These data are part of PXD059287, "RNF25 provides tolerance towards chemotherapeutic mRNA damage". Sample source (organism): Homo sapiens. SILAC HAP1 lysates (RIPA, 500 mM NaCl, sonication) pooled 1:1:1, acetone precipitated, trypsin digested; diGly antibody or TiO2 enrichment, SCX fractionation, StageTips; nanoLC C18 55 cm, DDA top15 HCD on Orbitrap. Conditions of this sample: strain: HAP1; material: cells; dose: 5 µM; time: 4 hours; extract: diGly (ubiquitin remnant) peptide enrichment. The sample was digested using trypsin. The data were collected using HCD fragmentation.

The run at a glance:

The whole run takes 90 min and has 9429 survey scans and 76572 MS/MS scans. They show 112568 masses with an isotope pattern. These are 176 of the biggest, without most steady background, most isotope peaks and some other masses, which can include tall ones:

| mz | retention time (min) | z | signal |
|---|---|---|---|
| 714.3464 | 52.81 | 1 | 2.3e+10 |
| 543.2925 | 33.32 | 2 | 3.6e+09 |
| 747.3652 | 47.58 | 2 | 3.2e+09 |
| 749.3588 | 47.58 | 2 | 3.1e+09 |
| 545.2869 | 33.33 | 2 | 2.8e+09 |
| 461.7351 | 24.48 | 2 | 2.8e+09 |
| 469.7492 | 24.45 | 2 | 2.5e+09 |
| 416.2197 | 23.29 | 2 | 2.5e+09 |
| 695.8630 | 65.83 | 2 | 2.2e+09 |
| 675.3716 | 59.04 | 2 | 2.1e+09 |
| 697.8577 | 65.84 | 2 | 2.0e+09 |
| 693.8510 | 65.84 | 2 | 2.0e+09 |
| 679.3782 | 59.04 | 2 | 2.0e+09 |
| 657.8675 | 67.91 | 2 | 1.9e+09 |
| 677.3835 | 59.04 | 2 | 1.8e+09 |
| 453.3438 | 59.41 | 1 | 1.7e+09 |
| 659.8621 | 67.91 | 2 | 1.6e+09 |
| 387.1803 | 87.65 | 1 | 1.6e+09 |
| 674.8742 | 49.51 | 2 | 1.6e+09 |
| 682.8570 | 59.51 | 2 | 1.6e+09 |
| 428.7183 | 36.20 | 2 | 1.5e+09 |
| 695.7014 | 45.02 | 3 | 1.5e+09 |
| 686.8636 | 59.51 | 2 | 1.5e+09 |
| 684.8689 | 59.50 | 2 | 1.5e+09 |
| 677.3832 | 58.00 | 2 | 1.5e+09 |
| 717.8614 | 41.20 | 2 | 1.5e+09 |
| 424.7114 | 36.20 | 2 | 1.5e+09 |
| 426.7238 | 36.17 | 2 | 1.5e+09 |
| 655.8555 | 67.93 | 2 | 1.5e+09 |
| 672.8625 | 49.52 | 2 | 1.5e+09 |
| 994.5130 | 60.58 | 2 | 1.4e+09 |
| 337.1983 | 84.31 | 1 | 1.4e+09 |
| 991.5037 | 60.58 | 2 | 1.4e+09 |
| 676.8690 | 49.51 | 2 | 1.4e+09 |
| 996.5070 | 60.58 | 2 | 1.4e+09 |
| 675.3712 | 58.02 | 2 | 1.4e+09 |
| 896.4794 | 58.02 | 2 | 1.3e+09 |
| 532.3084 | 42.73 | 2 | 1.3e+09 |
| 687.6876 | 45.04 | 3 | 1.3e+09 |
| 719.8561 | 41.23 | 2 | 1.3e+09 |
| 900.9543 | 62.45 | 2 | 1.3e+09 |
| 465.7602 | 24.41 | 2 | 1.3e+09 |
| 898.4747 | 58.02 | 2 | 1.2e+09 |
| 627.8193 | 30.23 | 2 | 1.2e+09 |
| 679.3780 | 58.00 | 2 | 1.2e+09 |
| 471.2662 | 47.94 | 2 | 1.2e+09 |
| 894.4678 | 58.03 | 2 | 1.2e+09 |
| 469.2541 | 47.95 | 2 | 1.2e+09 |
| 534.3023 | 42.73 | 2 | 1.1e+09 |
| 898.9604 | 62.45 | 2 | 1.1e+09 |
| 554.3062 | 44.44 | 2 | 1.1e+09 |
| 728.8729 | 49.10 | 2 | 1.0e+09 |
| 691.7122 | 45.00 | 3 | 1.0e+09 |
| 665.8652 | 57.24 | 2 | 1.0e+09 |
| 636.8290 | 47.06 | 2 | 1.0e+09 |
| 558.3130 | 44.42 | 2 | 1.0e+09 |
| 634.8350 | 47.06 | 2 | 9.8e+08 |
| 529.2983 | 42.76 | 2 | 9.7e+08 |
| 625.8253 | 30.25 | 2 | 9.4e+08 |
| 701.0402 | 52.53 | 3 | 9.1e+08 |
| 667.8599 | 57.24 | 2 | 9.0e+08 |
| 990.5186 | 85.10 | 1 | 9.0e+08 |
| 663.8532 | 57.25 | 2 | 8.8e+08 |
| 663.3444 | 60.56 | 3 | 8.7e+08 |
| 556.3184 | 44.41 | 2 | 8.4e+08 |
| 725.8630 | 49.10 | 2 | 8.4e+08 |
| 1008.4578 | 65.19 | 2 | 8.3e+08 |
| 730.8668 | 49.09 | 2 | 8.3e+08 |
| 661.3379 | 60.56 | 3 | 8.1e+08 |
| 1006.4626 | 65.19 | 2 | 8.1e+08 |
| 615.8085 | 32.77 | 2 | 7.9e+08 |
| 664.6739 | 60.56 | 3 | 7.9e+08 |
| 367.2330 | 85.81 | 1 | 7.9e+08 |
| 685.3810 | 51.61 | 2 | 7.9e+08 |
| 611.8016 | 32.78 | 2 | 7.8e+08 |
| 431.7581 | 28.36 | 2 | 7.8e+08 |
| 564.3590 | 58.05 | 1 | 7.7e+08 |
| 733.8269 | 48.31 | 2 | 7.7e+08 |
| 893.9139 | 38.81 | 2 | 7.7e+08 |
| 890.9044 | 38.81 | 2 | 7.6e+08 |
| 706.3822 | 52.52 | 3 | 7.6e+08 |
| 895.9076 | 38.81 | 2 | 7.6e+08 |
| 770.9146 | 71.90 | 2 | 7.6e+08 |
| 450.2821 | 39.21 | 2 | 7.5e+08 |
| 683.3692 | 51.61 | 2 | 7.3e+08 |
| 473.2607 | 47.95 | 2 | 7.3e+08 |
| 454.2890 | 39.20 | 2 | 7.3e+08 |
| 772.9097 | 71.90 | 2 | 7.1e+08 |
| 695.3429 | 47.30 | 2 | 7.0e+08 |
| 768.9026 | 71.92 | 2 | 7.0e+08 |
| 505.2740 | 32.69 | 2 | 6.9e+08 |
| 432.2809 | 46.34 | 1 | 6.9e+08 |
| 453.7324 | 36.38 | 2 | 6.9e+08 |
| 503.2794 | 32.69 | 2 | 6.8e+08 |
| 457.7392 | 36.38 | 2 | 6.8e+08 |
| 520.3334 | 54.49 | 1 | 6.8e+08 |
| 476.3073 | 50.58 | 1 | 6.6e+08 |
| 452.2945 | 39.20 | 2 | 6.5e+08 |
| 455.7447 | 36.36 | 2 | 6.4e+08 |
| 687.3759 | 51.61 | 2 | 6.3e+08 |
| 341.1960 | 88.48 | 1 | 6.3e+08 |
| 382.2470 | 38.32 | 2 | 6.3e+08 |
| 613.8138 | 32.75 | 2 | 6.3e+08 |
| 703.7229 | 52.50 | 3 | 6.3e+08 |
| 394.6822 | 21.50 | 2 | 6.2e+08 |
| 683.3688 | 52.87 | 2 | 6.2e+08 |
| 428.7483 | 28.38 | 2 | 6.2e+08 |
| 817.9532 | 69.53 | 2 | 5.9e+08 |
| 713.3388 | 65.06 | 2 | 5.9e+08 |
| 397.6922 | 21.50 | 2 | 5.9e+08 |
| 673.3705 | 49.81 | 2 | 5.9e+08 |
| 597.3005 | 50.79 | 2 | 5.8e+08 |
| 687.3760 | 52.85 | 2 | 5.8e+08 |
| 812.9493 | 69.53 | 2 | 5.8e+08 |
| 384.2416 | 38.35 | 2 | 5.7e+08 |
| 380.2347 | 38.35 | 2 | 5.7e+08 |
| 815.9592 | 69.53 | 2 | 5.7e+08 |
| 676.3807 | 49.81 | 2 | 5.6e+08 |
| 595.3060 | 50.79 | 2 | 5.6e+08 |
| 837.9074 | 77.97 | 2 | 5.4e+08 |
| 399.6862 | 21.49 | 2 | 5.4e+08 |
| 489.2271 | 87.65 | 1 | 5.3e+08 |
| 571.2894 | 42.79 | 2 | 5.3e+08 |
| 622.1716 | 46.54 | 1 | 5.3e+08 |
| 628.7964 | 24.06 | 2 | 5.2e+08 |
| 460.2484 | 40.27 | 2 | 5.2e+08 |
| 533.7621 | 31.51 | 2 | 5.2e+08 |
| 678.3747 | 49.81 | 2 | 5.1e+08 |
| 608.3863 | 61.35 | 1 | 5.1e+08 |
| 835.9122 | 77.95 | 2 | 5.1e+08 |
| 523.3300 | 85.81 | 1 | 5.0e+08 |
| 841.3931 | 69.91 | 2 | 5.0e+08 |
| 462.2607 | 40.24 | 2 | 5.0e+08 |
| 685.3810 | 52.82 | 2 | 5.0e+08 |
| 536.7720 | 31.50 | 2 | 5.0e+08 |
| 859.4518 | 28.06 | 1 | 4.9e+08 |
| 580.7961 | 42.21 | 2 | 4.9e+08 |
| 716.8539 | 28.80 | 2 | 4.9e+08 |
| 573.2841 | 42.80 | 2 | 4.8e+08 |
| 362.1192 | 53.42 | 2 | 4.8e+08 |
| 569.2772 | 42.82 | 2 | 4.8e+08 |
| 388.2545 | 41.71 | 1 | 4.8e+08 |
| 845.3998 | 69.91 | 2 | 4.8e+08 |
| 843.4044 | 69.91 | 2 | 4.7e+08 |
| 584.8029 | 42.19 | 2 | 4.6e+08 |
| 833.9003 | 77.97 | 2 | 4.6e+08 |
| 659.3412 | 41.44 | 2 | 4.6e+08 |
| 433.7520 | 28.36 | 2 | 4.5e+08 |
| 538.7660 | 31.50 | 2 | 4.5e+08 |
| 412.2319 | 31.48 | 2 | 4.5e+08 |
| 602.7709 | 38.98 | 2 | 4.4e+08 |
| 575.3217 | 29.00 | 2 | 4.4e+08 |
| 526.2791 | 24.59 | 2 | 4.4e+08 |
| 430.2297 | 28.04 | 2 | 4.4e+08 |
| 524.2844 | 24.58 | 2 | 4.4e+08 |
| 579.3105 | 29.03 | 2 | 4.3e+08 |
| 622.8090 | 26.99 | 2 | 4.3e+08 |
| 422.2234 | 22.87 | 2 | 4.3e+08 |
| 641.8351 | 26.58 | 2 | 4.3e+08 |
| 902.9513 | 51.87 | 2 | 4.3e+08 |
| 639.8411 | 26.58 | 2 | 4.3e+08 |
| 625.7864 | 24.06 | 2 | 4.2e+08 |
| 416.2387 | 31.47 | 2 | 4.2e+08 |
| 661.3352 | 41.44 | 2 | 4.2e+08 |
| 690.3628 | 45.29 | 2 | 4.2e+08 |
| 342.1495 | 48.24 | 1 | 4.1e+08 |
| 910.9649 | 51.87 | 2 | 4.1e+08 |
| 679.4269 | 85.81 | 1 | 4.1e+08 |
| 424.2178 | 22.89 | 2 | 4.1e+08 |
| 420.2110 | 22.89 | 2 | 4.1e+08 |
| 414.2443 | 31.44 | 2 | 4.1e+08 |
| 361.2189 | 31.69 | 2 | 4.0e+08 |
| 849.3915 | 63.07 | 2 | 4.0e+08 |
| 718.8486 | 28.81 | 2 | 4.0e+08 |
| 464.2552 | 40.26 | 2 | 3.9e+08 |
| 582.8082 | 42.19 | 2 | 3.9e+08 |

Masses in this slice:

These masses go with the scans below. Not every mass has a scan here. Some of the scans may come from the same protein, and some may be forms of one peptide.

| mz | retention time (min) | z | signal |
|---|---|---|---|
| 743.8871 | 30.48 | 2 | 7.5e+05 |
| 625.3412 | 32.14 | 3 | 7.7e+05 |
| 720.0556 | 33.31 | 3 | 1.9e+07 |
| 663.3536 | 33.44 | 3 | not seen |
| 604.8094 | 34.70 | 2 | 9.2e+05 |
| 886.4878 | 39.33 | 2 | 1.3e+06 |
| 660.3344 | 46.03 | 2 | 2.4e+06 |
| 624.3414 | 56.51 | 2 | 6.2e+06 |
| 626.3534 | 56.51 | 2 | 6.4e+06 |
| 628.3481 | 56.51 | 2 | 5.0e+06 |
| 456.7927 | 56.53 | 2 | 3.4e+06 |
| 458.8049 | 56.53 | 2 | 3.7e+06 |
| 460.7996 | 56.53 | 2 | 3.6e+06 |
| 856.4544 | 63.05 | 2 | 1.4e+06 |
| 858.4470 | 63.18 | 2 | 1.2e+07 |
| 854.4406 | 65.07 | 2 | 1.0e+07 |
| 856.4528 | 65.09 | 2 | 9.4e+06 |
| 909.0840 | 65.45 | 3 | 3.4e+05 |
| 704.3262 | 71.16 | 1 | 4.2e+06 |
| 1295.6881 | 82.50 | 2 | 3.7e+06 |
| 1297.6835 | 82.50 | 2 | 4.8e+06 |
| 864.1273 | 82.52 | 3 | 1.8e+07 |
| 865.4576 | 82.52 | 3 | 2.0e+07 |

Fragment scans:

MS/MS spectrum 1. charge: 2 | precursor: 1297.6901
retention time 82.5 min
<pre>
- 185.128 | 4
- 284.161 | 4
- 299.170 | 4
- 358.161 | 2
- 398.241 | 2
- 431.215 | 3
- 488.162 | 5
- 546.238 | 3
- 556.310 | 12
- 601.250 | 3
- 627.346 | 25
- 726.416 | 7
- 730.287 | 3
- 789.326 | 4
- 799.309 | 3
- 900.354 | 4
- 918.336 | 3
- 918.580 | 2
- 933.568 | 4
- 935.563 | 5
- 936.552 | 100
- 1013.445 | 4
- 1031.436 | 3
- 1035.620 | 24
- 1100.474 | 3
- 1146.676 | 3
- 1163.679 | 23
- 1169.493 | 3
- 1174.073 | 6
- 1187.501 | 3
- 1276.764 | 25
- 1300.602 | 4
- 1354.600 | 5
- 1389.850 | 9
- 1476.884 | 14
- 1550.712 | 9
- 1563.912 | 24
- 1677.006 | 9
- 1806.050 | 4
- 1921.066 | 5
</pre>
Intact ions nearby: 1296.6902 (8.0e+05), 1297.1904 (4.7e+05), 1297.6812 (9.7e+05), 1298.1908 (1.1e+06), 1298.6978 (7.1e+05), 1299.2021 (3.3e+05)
Peak annotations:
ion	m/z
y1	185.13
y2	299.17
y3	398.24
y5	556.31
y6	627.35
y7	726.42
y9	936.55
y10	1035.62
y11	1163.68
y12	1276.76
y13	1389.85
y14	1476.88
y15	1563.91
y16	1677.01
y17	1806.05
y18	1921.07
b4	431.22
b5	546.24
b7	789.33
b3-H2O	284.16
b8-H2O	900.35
b9-H2O	1013.45
b10-H2O	1100.47
b11-H2O	1187.50
b12-H2O	1300.60
int(IED)	358.16
int(EDQD)	488.16
Possible peptides:
  TSIEDQDELSSLLQVPLVAGTVNR(+10) (near certain, 99%)
Protein: Eukaryotic translation initiation factor 6 (EIF6, P56537)

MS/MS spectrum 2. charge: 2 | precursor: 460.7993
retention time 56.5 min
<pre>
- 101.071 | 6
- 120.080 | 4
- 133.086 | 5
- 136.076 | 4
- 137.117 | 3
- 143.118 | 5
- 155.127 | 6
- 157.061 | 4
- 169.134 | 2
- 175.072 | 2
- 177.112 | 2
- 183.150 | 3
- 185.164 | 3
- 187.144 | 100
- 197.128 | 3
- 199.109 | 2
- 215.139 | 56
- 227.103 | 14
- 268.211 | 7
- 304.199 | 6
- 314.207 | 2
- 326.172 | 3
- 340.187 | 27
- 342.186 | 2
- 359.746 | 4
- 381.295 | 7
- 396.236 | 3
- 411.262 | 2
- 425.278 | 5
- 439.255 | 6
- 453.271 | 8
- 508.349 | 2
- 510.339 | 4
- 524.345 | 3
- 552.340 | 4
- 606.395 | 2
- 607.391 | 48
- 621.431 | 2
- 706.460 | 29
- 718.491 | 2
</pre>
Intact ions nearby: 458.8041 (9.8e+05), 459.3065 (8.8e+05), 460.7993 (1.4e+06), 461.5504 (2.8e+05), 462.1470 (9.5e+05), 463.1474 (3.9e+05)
Peak annotations:
ion	m/z
y1	155.13
y2	268.21
y3	381.30
y4	510.34
y5	607.39
y5(2+)	304.20
y6	706.46
b2	215.14
b3	314.21
b4	411.26
y1-H2O	137.12
b2-H2O	197.13
a2	187.14
int(PE-CO)	199.11
int(PE)	227.10
int(VPE)	326.17
int(PEL)	340.19
int(LVPE)	439.26
int(PELI)	453.27
Possible peptides:
  TLVPELIK(+8) (near certain, 99%)
Protein: Methylmalonyl-CoA mutase, mitochondrial (MMUT, P22033)

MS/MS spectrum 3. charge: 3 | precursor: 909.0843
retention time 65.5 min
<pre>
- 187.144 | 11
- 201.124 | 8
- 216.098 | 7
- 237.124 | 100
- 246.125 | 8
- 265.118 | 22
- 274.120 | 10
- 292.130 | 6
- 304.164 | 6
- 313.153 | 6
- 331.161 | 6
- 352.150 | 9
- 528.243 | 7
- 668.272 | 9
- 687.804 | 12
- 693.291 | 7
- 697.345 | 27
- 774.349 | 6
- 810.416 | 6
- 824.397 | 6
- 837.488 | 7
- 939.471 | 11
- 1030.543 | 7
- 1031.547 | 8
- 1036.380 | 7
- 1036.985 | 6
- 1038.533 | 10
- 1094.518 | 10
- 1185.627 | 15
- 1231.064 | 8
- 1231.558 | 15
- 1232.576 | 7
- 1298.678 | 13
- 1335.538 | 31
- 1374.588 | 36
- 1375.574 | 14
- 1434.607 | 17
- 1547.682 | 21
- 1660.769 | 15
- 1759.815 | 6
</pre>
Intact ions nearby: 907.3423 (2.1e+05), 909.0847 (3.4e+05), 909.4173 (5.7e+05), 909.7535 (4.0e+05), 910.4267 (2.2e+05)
Peak annotations:
ion	m/z
y2	304.16
y5	693.29
y7	1036.38
y10	1335.54
y10(2+)	668.27
y11	1434.61
y12	1547.68
y12(2+)	774.35
y13	1660.77
y14	1759.82
y17(2+)	1036.99
y18(2+)	1094.52
y20(2+)	1231.06
b2	265.12
b3	352.15
a2	237.12
int(SW-CO)	246.13
int(SW)	274.12
y20(2+) iso1	1231.56
Possible peptides:
  TYSWDNAQVILVGNKC[+125.0477]DMEEER (very likely, 90%)
Protein: Ras-related protein Rab-3B (RAB3B, P20337)

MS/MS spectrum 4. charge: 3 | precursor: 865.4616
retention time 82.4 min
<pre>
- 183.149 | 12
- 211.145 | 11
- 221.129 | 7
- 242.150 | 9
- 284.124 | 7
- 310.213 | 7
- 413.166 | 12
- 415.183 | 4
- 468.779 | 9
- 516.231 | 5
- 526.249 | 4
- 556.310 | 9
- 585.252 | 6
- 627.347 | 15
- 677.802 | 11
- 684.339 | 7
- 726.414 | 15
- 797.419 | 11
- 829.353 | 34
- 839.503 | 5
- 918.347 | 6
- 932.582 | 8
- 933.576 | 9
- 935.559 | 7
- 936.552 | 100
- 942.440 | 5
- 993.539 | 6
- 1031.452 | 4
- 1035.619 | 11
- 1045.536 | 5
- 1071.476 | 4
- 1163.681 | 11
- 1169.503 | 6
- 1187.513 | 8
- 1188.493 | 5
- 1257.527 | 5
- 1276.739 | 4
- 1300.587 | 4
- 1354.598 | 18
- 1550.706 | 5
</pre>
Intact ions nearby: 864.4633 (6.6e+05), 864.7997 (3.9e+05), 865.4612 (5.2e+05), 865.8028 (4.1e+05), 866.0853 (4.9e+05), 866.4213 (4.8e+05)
The same neutral mass as scan 1, in a different charge state and at about the same time. Shared peaks include scan 1's y5, y6, y7, y9, y10 and y11.
Peak annotations:
ion	m/z
y5	556.31
y6	627.35
y7	726.41
y8	839.50
y9	936.55
y9(2+)	468.78
y10	1035.62
y11	1163.68
b9	1031.45
b11-H2O	1187.51
b11-NH3	1188.49
b12-H2O	1300.59
int(PL-CO)	183.15
int(PL)	211.15
int(LQ)	242.15
int(VPL)	310.21
Possible peptides:
  TSIEDQDELSSLLQVPLVAGTVNR(+10) (very likely, 90%)
Protein: Eukaryotic translation initiation factor 6 (EIF6, P56537)

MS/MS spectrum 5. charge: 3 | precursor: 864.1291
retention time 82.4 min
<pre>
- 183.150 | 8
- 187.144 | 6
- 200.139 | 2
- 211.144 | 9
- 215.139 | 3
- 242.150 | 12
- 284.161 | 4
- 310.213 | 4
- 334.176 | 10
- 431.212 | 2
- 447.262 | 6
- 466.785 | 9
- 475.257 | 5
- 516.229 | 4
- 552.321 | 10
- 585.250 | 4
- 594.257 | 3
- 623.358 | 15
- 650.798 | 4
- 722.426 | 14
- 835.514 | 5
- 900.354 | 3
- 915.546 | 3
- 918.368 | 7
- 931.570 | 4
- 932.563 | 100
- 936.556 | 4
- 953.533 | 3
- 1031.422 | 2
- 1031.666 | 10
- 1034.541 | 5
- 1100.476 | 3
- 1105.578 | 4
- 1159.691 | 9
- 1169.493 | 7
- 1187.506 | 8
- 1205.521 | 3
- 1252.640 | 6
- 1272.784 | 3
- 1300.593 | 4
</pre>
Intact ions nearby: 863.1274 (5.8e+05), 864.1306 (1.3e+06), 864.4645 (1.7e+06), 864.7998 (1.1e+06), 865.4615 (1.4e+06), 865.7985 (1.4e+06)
Against scan 4, this peptide measures about 4.00 Da lighter. Moved by the same mass: that scan's y5 to 552.32, y6 to 623.36, y7 to 722.43, y8 to 835.51, y9 to 932.56.
Peak annotations:
ion	m/z
y5	552.32
y6	623.36
y7	722.43
y8	835.51
y9	932.56
y9(2+)	466.79
y11	1159.69
y12	1272.78
b4	431.21
b8	918.37
b11	1205.52
b3-H2O	284.16
b8-H2O	900.35
b10-H2O	1100.48
b11-H2O	1187.51
b12-H2O	1300.59
int(PL-CO)	183.15
int(PL)	211.14
int(LQ)	242.15
int(VPL)	310.21
Possible peptides:
  TSIEDQDELSSLLQVPLVAGTVNR(+6) (very likely, 90%)
Protein: Eukaryotic translation initiation factor 6 (EIF6, P56537)

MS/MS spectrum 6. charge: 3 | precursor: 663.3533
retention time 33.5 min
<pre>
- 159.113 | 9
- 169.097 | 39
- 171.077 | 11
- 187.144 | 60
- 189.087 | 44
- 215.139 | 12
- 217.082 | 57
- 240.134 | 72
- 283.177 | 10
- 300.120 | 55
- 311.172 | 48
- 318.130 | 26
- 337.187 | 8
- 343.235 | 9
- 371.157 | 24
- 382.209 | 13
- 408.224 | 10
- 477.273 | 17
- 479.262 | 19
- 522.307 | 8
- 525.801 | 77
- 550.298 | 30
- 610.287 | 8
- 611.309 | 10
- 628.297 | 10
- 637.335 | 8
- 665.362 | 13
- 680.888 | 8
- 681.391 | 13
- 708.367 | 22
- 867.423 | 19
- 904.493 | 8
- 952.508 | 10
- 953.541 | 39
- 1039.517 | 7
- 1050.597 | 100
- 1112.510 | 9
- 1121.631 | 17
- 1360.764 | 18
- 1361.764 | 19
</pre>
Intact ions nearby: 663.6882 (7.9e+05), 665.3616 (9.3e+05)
Peak annotations:
ion	m/z
y3	343.24
y8	953.54
y8(2+)	477.27
y9	1050.60
y9(2+)	525.80
y10	1121.63
y13	1360.76
y13(2+)	680.89
b2	217.08
b3	318.13
b7	628.30
b10	867.42
b3-H2O	300.12
b4-H2O	371.16
b7-H2O	610.29
a2	189.09
int(AP)	169.10
int(APA)	240.13
int(APAA)	311.17
int(PAAP)	337.19
int(PAAPA)	408.22
int(PAAPAA)	479.26
int(PPAEK(gg))	637.34
int(PPAEK(gg)A)	708.37
y13 iso1	1361.76
Possible peptides:
  SETAPAAPAAAPPAEK(gg)APVK (very likely, 85%)
  SETAPAAPAAAPPAEKAPVK(gg) (long shot, 5%)
Same sequence; the site is what is uncertain.
Protein: Histone H1.2 (H1-2, P16403)

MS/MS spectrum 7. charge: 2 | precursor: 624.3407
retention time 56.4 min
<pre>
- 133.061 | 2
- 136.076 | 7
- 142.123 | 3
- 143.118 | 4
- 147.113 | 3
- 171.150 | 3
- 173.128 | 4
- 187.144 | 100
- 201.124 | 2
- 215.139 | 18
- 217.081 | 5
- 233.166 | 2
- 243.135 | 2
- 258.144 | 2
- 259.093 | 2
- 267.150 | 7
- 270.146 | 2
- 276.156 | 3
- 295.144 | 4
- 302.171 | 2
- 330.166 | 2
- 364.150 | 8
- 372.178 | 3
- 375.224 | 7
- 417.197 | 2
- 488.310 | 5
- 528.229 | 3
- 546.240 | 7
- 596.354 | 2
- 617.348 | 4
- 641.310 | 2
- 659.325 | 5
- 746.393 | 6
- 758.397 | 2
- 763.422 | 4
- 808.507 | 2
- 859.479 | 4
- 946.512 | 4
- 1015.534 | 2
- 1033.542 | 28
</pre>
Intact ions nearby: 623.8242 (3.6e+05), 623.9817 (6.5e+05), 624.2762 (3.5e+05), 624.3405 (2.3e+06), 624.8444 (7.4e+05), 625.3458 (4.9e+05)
Peak annotations:
ion	m/z
y1	147.11
y2	276.16
y3	375.22
y4	488.31
y5	617.35
y6	746.39
y7	859.48
y8	946.51
y9	1033.54
b2	215.14
b3	302.17
y2-H2O	258.14
y9-H2O	1015.53
a2	187.14
int(IS-CO)	173.13
int(IS)	201.12
int(LE)	243.14
int(EE)	259.09
int(SLE)	330.17
int(LEE)	372.18
int(SSLE)	417.20
Possible peptides:
  TISSLEEIVEK (near certain, 99%)
Protein: Transmembrane protein 192 (TMEM192, Q8IY95)

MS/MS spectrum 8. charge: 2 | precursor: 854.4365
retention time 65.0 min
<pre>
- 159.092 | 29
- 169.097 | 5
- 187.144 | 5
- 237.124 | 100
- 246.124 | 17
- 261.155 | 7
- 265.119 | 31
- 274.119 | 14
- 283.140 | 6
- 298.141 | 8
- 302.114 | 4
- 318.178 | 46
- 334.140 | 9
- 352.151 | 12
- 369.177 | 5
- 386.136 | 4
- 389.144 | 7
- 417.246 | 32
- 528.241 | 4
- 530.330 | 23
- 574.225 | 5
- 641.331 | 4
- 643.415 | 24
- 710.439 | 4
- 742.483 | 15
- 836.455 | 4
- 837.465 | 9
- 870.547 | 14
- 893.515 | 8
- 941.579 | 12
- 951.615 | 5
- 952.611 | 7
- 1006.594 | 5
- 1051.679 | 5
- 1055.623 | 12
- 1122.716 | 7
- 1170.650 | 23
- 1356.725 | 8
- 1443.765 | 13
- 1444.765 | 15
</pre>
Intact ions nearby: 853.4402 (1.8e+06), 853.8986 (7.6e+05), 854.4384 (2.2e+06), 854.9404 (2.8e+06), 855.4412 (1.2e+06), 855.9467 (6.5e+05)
Peak annotations:
ion	m/z
y2	261.16
y3	318.18
y4	417.25
y5	530.33
y6	643.42
y7	742.48
y8	870.55
y9	941.58
y10	1055.62
y11	1170.65
y12	1356.73
y13	1443.77
b2	265.12
b3	352.15
b3-H2O	334.14
a2	237.12
int(SW-CO)	246.12
int(SW)	274.12
int(WD)	302.11
int(SWD)	389.14
W immonium	159.09
y13 iso1	1444.77
Possible peptides:
  TYSWDNAQVILVGNK (likely, 70%)
  TYSWDNAQVLLVGNK (long shot, 30%)
Mass alone cannot separate the I and L versions.
Protein: Ras-related protein Rab-3B (RAB3B, P20337) (or a close relative)

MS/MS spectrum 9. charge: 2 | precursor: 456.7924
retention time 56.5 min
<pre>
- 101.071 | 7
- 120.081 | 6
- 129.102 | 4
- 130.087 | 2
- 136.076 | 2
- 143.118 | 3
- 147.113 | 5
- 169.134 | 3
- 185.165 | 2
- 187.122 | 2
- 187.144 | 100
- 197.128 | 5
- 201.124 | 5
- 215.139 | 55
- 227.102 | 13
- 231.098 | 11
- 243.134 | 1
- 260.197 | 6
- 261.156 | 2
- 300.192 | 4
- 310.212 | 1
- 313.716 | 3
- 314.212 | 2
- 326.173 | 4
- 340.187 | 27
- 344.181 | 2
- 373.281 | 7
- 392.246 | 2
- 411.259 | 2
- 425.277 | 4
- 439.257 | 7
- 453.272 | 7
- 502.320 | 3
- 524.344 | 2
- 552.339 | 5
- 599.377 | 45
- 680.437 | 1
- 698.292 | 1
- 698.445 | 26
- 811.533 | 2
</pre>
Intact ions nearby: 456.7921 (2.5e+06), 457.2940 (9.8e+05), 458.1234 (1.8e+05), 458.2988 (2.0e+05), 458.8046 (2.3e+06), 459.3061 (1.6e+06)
Relative to scan 2, the neutral mass is about 8.01 Da lighter. Recurring here: scan 2's b2 and b4. Shifted by that mass: scan 2's y1 to 147.11, y2 to 260.20, y3 to 373.28, y4 to 502.32, y5 to 599.38.
Peak annotations:
ion	m/z
y1	147.11
y2	260.20
y3	373.28
y4	502.32
y5	599.38
y5(2+)	300.19
y6	698.45
y7	811.53
b2	215.14
b4	411.26
y1-H2O	129.10
y1-NH3	130.09
y6-H2O	680.44
b2-H2O	197.13
a2	187.14
int(PE)	227.10
int(EL)	243.13
int(LVP)	310.21
int(VPE)	326.17
int(PEL)	340.19
int(LVPE)	439.26
int(PELI)	453.27
Possible peptides:
  TLVPELIK (near certain, 99%)
Protein: Methylmalonyl-CoA mutase, mitochondrial (MMUT, P22033)

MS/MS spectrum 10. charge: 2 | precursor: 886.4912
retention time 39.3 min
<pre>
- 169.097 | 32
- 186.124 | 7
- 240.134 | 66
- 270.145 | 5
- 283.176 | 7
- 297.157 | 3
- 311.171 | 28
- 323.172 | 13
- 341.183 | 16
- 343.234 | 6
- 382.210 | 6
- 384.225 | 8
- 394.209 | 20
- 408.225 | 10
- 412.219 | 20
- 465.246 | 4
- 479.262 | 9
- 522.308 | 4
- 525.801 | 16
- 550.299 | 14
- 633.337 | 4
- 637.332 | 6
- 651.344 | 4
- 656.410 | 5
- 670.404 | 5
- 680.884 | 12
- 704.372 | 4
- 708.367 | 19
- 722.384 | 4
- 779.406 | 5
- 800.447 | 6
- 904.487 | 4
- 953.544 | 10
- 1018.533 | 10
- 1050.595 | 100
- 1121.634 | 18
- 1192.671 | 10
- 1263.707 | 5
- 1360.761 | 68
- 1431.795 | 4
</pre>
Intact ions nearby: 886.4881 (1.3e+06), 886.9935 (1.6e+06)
Against scan 6, the neutral mass is about 216.07 Da lighter. Shared peaks include scan 6's y3, y8, y9, y9(2+), y10, y13 and y13(2+). Shifted by that mass: that scan's b7 to 412.22 (b5 here), b10 to 651.34 (b8 here).
Peak annotations:
ion	m/z
y3	343.23
y5	656.41
y8	953.54
y9	1050.60
y9(2+)	525.80
y10	1121.63
y11	1192.67
y12	1263.71
y13	1360.76
y13(2+)	680.88
y14	1431.80
y16(2+)	800.45
b3	270.15
b4	341.18
b5	412.22
b8	651.34
b9	722.38
b4-H2O	323.17
b5-H2O	394.21
b8-H2O	633.34
b9-H2O	704.37
a5	384.23
int(AP)	169.10
int(APA)	240.13
int(APAA)	311.17
int(PAAPA)	408.23
int(PAAPAA)	479.26
int(PPAEK(gg))	637.33
int(PPAEK(gg)A)	708.37
Possible peptides:
  TAPAAPAAAPPAEK(gg)APVK (near certain, 98%)
Protein: Histone H1.2 (H1-2, P16403)

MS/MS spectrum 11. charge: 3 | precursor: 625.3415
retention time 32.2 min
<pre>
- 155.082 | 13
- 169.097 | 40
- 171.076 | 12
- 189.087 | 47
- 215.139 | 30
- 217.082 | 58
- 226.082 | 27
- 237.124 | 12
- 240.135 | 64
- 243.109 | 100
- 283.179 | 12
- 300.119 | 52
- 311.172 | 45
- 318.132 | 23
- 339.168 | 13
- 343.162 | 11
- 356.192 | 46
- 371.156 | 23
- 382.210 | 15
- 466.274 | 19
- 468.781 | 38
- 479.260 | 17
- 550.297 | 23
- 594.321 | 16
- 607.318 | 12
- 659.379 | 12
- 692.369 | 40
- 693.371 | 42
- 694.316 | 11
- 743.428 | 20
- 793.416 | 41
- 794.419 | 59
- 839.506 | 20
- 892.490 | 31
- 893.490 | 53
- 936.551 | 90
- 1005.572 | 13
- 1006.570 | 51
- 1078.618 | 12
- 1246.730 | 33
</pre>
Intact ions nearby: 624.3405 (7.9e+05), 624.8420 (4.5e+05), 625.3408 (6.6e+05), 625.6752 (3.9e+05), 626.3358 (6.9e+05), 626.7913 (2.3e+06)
Compared with scan 6, this peptide measures about 114.04 Da lighter. Recurring here: that scan's b2 and b3. Shifted by that mass, divided by the ion's charge: that scan's y8 to 839.51, y9 to 936.55, y9(2+) to 468.78, y13 to 1246.73.
Peak annotations:
ion	m/z
y8	839.51
y9	936.55
y9(2+)	468.78
y11	1078.62
y13	1246.73
y14(2+)	659.38
y16(2+)	743.43
b2	217.08
b3	318.13
b3-H2O	300.12
b4-H2O	371.16
a2	189.09
int(APA)	240.14
int(APAA)	311.17
int(PAAPAA)	479.26
Possible peptides:
  SETAPAAPAAAPPAEKAPVK (very likely, 90%)
Protein: Histone H1.2 (H1-2, P16403)

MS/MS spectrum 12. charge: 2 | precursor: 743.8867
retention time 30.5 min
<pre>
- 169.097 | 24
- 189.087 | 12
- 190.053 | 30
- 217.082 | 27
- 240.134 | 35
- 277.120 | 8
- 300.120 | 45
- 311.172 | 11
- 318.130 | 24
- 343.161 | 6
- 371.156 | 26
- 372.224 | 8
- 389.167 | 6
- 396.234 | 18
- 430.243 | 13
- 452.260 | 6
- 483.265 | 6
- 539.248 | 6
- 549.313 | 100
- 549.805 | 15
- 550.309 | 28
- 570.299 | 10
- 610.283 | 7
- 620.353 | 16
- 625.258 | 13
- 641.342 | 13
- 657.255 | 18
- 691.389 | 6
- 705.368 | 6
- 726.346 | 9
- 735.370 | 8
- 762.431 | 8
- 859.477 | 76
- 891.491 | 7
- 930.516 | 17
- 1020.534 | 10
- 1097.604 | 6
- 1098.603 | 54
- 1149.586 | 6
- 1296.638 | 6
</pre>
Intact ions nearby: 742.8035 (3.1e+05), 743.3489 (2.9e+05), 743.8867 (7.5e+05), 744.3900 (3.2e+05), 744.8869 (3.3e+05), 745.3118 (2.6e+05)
Against scan 11, this peptide measures about 387.24 Da lighter. Shared peaks include that scan's b2 and b3. Moved by the same mass, divided by the ion's charge: that scan's y8 to 452.26 (y4 here), y9 to 549.31 (y5 here), y11 to 691.39 (y7 here), y13 to 859.48 (y9 here), y16(2+) to 549.81 (y12(2+) here).
Peak annotations:
ion	m/z
y4	452.26
y5	549.31
y6	620.35
y7	691.39
y8	762.43
y9	859.48
y9(2+)	430.24
y10	930.52
y12	1098.60
y12(2+)	549.81
b2	217.08
b3	318.13
b4	389.17
b3-H2O	300.12
b4-H2O	371.16
b6-H2O	539.25
b7-H2O	610.28
a2	189.09
precursor-NH3(2+)	735.37
int(AP)	169.10
int(APA)	240.13
int(APAA)	311.17
Possible peptides:
  SETAPAAPAAAPPAEK(+8) (near certain, 99%)
Protein: Histone H1.2 (H1-2, P16403)

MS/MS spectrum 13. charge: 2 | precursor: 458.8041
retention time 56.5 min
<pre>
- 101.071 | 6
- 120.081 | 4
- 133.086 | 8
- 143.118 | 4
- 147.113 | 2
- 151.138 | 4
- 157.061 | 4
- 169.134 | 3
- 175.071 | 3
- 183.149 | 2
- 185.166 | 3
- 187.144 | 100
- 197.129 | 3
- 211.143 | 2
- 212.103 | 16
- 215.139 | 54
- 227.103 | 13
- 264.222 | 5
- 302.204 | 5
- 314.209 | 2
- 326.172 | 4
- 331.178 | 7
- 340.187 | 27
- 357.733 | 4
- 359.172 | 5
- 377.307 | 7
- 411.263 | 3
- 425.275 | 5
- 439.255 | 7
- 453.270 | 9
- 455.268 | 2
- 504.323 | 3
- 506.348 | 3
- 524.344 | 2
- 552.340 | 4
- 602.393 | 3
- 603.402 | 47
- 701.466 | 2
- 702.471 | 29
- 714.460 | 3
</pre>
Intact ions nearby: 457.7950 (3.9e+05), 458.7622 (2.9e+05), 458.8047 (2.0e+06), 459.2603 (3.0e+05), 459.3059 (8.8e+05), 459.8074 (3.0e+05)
Relative to scan 9, this peptide measures about 4.02 Da heavier. The peaks in common include that scan's b2 and b4. Moved by the same mass: that scan's y1 to 151.14, y2 to 264.22, y3 to 377.31, y4 to 506.35, y5 to 603.40.
Peak annotations:
ion	m/z
y1	151.14
y2	264.22
y3	377.31
y4	506.35
y5	603.40
y5(2+)	302.20
y6	702.47
b2	215.14
b3	314.21
b4	411.26
b2-H2O	197.13
a2	187.14
int(PE)	227.10
int(VPE)	326.17
int(PEL)	340.19
int(LVPE)	439.26
int(PELI)	453.27
Possible peptides:
  TLVPELIK(+4) (near certain, 99%)
Protein: Methylmalonyl-CoA mutase, mitochondrial (MMUT, P22033)

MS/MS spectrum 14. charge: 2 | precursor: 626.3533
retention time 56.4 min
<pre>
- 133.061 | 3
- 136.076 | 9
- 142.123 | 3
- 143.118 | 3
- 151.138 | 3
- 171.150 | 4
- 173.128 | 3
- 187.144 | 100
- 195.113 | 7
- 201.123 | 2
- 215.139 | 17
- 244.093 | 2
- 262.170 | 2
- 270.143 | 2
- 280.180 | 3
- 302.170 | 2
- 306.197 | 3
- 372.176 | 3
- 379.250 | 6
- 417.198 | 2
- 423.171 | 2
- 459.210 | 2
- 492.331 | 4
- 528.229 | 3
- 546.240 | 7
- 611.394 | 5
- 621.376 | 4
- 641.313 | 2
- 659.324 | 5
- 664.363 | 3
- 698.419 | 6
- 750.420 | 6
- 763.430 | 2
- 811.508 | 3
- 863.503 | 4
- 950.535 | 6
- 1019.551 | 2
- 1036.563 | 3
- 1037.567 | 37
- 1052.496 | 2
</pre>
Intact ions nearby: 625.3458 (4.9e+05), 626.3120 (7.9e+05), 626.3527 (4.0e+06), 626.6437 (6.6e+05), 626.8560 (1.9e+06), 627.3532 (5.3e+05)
Compared with scan 7, this peptide measures about 4.03 Da heavier. Shared peaks include scan 7's b2 and b3. Moved by the same mass: scan 7's y1 to 151.14, y2 to 280.18, y3 to 379.25, y4 to 492.33, y5 to 621.38.
Peak annotations:
ion	m/z
y1	151.14
y2	280.18
y3	379.25
y4	492.33
y5	621.38
y6	750.42
y7	863.50
y8	950.54
y9	1037.57
b2	215.14
b3	302.17
y2-H2O	262.17
y9-H2O	1019.55
a2	187.14
int(IS-CO)	173.13
int(IS)	201.12
int(LEE)	372.18
int(SSLE)	417.20
int(SLEE)	459.21
Possible peptides:
  TISSLEEIVEK(+4) (near certain, 99%)
Protein: Transmembrane protein 192 (TMEM192, Q8IY95)

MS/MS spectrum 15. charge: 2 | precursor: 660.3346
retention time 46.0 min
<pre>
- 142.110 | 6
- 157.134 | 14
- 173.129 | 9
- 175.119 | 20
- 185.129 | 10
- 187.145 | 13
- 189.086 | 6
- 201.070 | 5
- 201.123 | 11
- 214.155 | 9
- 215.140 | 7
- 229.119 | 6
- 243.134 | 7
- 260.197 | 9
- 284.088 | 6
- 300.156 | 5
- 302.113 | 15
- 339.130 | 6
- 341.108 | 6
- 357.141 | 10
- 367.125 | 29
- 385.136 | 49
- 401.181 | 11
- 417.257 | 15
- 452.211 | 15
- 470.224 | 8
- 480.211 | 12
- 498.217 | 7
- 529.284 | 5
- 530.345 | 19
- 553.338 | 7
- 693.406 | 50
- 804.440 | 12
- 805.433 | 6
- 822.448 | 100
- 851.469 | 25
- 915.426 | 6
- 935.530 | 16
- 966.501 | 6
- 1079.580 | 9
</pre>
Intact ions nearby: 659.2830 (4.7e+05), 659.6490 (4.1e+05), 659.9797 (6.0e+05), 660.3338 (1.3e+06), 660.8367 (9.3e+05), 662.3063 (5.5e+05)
Peak annotations:
ion	m/z
y1	175.12
y2	417.26
y3	530.35
y4	693.41
y5	822.45
y6	935.53
b3	284.09
b4	385.14
b5	498.22
y5-H2O	804.44
b4-H2O	367.13
b5-H2O	480.21
a4	357.14
a5	470.22
int(TI-CO)	187.15
int(TI)	215.14
int(IE)	243.13
Possible peptides:
  (pyro)-QGDTIEYLK(gg)R (near certain, 99%)
Protein: Transmembrane protein 192 (TMEM192, Q8IY95)

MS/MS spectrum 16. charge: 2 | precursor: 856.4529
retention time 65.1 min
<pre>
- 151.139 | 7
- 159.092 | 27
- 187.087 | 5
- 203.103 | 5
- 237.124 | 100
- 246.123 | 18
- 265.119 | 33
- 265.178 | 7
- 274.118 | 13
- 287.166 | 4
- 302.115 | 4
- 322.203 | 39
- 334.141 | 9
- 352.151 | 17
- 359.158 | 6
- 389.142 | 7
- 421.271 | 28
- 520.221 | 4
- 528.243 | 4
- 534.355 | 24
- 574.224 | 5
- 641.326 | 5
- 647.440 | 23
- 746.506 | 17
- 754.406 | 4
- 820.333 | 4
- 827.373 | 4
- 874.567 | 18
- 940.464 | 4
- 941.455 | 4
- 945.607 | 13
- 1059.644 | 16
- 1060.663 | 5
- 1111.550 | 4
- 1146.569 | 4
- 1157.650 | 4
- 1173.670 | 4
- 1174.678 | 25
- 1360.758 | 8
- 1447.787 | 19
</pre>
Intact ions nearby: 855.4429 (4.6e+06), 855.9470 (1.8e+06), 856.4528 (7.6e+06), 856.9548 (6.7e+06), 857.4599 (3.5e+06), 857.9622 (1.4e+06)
Peak annotations:
ion	m/z
y1	151.14
y2	265.18
y3	322.20
y4	421.27
y5	534.36
y6	647.44
y7	746.51
y8	874.57
y9	945.61
y10	1059.64
y11	1174.68
y12	1360.76
y13	1447.79
b2	265.12
b3	352.15
y11-NH3	1157.65
b3-H2O	334.14
b4-H2O	520.22
b7-H2O	820.33
a2	237.12
int(SW-CO)	246.12
int(SW)	274.12
int(WD)	302.12
W immonium	159.09
Possible peptides:
  TYSWDNAQVILVGNK(+4) (toss-up, 50%)
  TYSWDNAQVLLVGNK(+4) (toss-up, 50%)
Mass alone cannot separate the I and L versions.
Protein: Ras-related protein Rab-3B (RAB3B, P20337) (or a close relative)

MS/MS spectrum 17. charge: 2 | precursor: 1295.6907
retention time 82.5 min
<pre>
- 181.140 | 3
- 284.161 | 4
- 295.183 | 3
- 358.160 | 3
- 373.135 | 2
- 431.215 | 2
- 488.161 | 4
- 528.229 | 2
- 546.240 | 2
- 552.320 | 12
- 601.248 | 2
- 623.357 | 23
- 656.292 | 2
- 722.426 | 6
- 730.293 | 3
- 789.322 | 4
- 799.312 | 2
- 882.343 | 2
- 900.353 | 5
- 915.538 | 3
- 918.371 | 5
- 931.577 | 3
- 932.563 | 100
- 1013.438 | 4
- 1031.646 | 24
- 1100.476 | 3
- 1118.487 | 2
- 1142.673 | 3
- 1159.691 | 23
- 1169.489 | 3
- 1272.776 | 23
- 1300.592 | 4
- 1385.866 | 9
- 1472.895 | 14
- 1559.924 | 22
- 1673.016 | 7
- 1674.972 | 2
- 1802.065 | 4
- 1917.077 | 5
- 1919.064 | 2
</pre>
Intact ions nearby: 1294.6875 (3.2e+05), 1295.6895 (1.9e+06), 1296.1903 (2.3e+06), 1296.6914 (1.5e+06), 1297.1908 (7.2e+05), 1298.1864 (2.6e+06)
Same neutral mass as scan 5, at another charge and at about the same time. The peaks in common include that scan's b4, b8, y5, y6, y7, y9, y11 and y12.
Peak annotations:
ion	m/z
y1	181.14
y2	295.18
y5	552.32
y6	623.36
y7	722.43
y9	932.56
y11	1159.69
y12	1272.78
y13	1385.87
y14	1472.90
y15	1559.92
y16	1673.02
y17	1802.07
y18	1917.08
b4	431.22
b5	546.24
b7	789.32
b8	918.37
b10	1118.49
y9-NH3	915.54
y11-NH3	1142.67
b3-H2O	284.16
b5-H2O	528.23
b6-H2O	656.29
b8-H2O	900.35
b9-H2O	1013.44
b10-H2O	1100.48
b12-H2O	1300.59
int(IED)	358.16
int(EDQ)	373.14
int(EDQD)	488.16
Possible peptides:
  TSIEDQDELSSLLQVPLVAGTVNR(+6) (near certain, 99%)
Protein: Eukaryotic translation initiation factor 6 (EIF6, P56537)

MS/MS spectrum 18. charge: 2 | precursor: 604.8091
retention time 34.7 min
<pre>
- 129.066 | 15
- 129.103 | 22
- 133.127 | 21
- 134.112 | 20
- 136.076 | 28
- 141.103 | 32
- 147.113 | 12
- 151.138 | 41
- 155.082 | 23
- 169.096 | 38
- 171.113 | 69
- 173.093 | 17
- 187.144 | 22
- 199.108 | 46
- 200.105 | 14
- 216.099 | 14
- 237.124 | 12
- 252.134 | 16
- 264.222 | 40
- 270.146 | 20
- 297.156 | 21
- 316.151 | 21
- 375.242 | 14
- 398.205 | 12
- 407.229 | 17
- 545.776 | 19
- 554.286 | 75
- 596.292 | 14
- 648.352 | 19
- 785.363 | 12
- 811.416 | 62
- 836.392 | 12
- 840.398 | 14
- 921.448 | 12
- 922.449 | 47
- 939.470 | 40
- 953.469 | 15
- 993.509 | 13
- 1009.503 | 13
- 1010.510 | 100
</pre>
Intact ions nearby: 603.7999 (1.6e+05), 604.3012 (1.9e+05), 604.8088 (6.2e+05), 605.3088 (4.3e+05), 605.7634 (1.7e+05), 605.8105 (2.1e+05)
Peak annotations: -
Possible peptides: unidentified

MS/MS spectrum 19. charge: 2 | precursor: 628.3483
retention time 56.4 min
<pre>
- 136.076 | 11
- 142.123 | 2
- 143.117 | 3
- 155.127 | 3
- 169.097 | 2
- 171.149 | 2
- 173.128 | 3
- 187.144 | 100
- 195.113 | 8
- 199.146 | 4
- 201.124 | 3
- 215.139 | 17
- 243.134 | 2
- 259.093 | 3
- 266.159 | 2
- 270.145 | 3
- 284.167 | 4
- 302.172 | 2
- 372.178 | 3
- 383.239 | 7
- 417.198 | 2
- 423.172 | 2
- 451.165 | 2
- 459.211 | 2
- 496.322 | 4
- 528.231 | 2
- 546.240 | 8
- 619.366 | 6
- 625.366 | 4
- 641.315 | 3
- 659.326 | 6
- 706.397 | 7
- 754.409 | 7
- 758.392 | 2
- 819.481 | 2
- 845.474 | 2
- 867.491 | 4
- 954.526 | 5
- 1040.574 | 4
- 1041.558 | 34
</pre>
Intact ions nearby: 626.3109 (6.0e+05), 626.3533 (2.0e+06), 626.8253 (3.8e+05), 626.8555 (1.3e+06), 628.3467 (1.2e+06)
Compared with scan 7, the neutral mass is about 8.02 Da heavier. Recurring here: scan 7's b2 and b3. Moved by the same mass: scan 7's y1 to 155.13, y2 to 284.17, y3 to 383.24, y4 to 496.32, y5 to 625.37.
Peak annotations:
ion	m/z
y1	155.13
y2	284.17
y3	383.24
y4	496.32
y5	625.37
y6	754.41
y7	867.49
y8	954.53
y9	1041.56
b2	215.14
b3	302.17
y2-H2O	266.16
a2	187.14
int(IS-CO)	173.13
int(IS)	201.12
int(LE)	243.13
int(EE)	259.09
int(LEE)	372.18
int(SSLE)	417.20
int(SLEE)	459.21
Possible peptides:
  TISSLEEIVEK(+8) (near certain, 99%)
Protein: Transmembrane protein 192 (TMEM192, Q8IY95)

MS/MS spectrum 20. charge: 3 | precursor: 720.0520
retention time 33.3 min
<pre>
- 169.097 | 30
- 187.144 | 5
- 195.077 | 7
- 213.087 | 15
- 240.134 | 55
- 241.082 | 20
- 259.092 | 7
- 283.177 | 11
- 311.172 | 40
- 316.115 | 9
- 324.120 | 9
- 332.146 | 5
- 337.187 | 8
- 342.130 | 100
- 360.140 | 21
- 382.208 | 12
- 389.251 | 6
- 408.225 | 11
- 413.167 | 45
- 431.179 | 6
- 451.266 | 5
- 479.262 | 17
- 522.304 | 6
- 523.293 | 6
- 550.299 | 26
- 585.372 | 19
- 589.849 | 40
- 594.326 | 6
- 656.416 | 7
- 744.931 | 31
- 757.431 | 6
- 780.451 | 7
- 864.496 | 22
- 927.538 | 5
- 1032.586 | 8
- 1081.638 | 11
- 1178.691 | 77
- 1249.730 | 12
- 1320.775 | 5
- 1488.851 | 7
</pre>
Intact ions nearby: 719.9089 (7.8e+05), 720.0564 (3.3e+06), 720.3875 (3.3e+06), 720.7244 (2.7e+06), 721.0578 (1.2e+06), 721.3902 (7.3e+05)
Peak annotations:
ion	m/z
y2	389.25
y4	585.37
y5	656.42
y9	1081.64
y10	1178.69
y10(2+)	589.85
y11	1249.73
y12	1320.78
y14	1488.85
y14(2+)	744.93
y15(2+)	780.45
y17(2+)	864.50
b2	259.09
b3	360.14
b4	431.18
b2-H2O	241.08
b3-H2O	342.13
b4-H2O	413.17
a3	332.15
int(AP)	169.10
int(APA)	240.13
int(APAA)	311.17
int(PAAP)	337.19
int(PAAPA)	408.23
int(PAAPAA)	479.26
int(PPAEKA)	594.33
Possible peptides:
  (ac)-SETAPAAPAAAPPAEKAPVK(gg)K (near certain, 99%)
Protein: Histone H1.2 (H1-2, P16403)

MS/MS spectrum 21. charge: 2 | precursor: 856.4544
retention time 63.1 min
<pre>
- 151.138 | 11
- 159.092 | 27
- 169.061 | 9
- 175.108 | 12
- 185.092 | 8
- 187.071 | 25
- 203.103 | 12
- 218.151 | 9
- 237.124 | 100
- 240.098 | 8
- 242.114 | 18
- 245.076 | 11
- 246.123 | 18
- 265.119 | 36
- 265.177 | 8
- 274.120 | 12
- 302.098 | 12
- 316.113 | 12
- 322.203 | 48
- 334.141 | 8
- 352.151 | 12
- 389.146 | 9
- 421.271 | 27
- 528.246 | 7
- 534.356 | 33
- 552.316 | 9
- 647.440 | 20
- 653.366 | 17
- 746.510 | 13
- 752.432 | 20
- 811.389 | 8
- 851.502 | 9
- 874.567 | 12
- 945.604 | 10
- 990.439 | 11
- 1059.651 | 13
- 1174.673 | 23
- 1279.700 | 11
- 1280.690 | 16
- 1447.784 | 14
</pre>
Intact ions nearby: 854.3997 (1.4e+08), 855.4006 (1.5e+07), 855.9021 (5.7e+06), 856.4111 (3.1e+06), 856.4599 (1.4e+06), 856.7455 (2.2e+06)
Peak annotations:
ion	m/z
y1	151.14
y3	322.20
y4	421.27
y5	534.36
y6	647.44
y7	746.51
y8	874.57
y9	945.60
y10	1059.65
y11	1174.67
y13	1447.78
b2	265.12
b3	352.15
b3-H2O	334.14
a2	237.12
int(SW-CO)	246.12
int(SW)	274.12
int(SWD)	389.15
W immonium	159.09
Possible peptides:
  TYSWDNAQVILVGNK(+4) (toss-up, 50%)
  TYSWDNAQVLLVGNK(+4) (toss-up, 50%)
Mass alone cannot separate the I and L versions.
Protein: Ras-related protein Rab-3B (RAB3B, P20337) (or a close relative)

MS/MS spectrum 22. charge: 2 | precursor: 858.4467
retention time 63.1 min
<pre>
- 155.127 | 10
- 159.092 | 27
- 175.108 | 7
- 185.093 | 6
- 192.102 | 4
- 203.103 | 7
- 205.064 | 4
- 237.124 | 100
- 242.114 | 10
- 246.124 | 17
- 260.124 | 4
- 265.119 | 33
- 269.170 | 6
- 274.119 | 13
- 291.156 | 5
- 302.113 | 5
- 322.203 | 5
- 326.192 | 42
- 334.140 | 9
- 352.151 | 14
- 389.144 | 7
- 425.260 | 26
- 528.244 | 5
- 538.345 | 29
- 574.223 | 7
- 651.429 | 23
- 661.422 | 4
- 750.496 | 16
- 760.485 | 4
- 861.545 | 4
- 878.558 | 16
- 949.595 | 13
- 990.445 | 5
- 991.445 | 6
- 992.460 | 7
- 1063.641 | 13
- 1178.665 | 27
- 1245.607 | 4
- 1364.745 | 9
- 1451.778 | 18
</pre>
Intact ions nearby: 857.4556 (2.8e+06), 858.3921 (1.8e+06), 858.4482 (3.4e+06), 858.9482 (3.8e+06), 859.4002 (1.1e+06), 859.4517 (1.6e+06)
Peak annotations:
ion	m/z
y1	155.13
y2	269.17
y3	326.19
y4	425.26
y5	538.35
y6	651.43
y7	750.50
y8	878.56
y9	949.60
y10	1063.64
y11	1178.67
y12	1364.75
y13	1451.78
b2	265.12
b3	352.15
b3-H2O	334.14
a2	237.12
int(SW-CO)	246.12
int(SW)	274.12
int(WD)	302.11
int(SWD)	389.14
W immonium	159.09
Possible peptides:
  TYSWDNAQVILVGNK(+8) (toss-up, 50%)
  TYSWDNAQVLLVGNK(+8) (toss-up, 50%)
Mass alone cannot separate the I and L versions.
Protein: Ras-related protein Rab-3B (RAB3B, P20337) (or a close relative)

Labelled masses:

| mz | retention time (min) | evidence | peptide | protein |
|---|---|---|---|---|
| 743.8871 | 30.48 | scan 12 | SETAPAAPAAAPPAEK(+8) | H1-2 |
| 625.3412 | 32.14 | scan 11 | SETAPAAPAAAPPAEKAPVK | H1-2 |
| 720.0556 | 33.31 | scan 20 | (ac)-SETAPAAPAAAPPAEKAPVK(gg)K | H1-2 |
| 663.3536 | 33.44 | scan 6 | SETAPAAPAAAPPAEK(gg)APVK (site uncertain) | H1-2 |
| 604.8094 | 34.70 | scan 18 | unknown | - |
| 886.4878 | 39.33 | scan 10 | TAPAAPAAAPPAEK(gg)APVK | H1-2 |
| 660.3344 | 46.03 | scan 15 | (pyro)-QGDTIEYLK(gg)R | TMEM192 |
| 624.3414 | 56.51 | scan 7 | TISSLEEIVEK | TMEM192 |
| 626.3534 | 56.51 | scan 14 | TISSLEEIVEK(+4) | TMEM192 |
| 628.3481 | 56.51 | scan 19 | TISSLEEIVEK(+8) | TMEM192 |
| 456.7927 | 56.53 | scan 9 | TLVPELIK | MMUT |
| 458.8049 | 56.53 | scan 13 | TLVPELIK(+4) | MMUT |
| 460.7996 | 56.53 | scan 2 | TLVPELIK(+8) | MMUT |
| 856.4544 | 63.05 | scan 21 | TYSWDNAQVILVGNK(+4) (I or L uncertain) | RAB3B (or a close relative) |
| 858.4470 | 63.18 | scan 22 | TYSWDNAQVILVGNK(+8) (I or L uncertain) | RAB3B (or a close relative) |
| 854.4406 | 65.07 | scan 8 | TYSWDNAQVILVGNK (I or L uncertain) | RAB3B (or a close relative) |
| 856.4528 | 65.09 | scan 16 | TYSWDNAQVILVGNK(+4) (I or L uncertain) | RAB3B (or a close relative) |
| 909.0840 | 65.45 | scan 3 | TYSWDNAQVILVGNKC[+125.0477]DMEEER | RAB3B |
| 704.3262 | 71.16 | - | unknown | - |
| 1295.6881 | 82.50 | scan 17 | TSIEDQDELSSLLQVPLVAGTVNR(+6) | EIF6 |
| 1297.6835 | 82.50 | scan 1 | TSIEDQDELSSLLQVPLVAGTVNR(+10) | EIF6 |
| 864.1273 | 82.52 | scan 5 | TSIEDQDELSSLLQVPLVAGTVNR(+6) | EIF6 |
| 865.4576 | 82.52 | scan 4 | TSIEDQDELSSLLQVPLVAGTVNR(+10) | EIF6 |

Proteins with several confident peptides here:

- Scans 3, 8, 16, 21 and 22: 2 peptides of Ras-related protein Rab-3B (RAB3B, P20337). These scans cover residues 122-143 of its 219 residues. 1 of the peptides could also come from a close relative.
- Scans 6, 10, 11, 12 and 20: 4 peptides of Histone H1.2 (H1-2, P16403). These scans cover residues 2-22 of its 213 residues.
- Scans 7, 14, 15 and 19: 2 peptides of Transmembrane protein 192 (TMEM192, Q8IY95). These scans cover residues 227-247 of its 271 residues.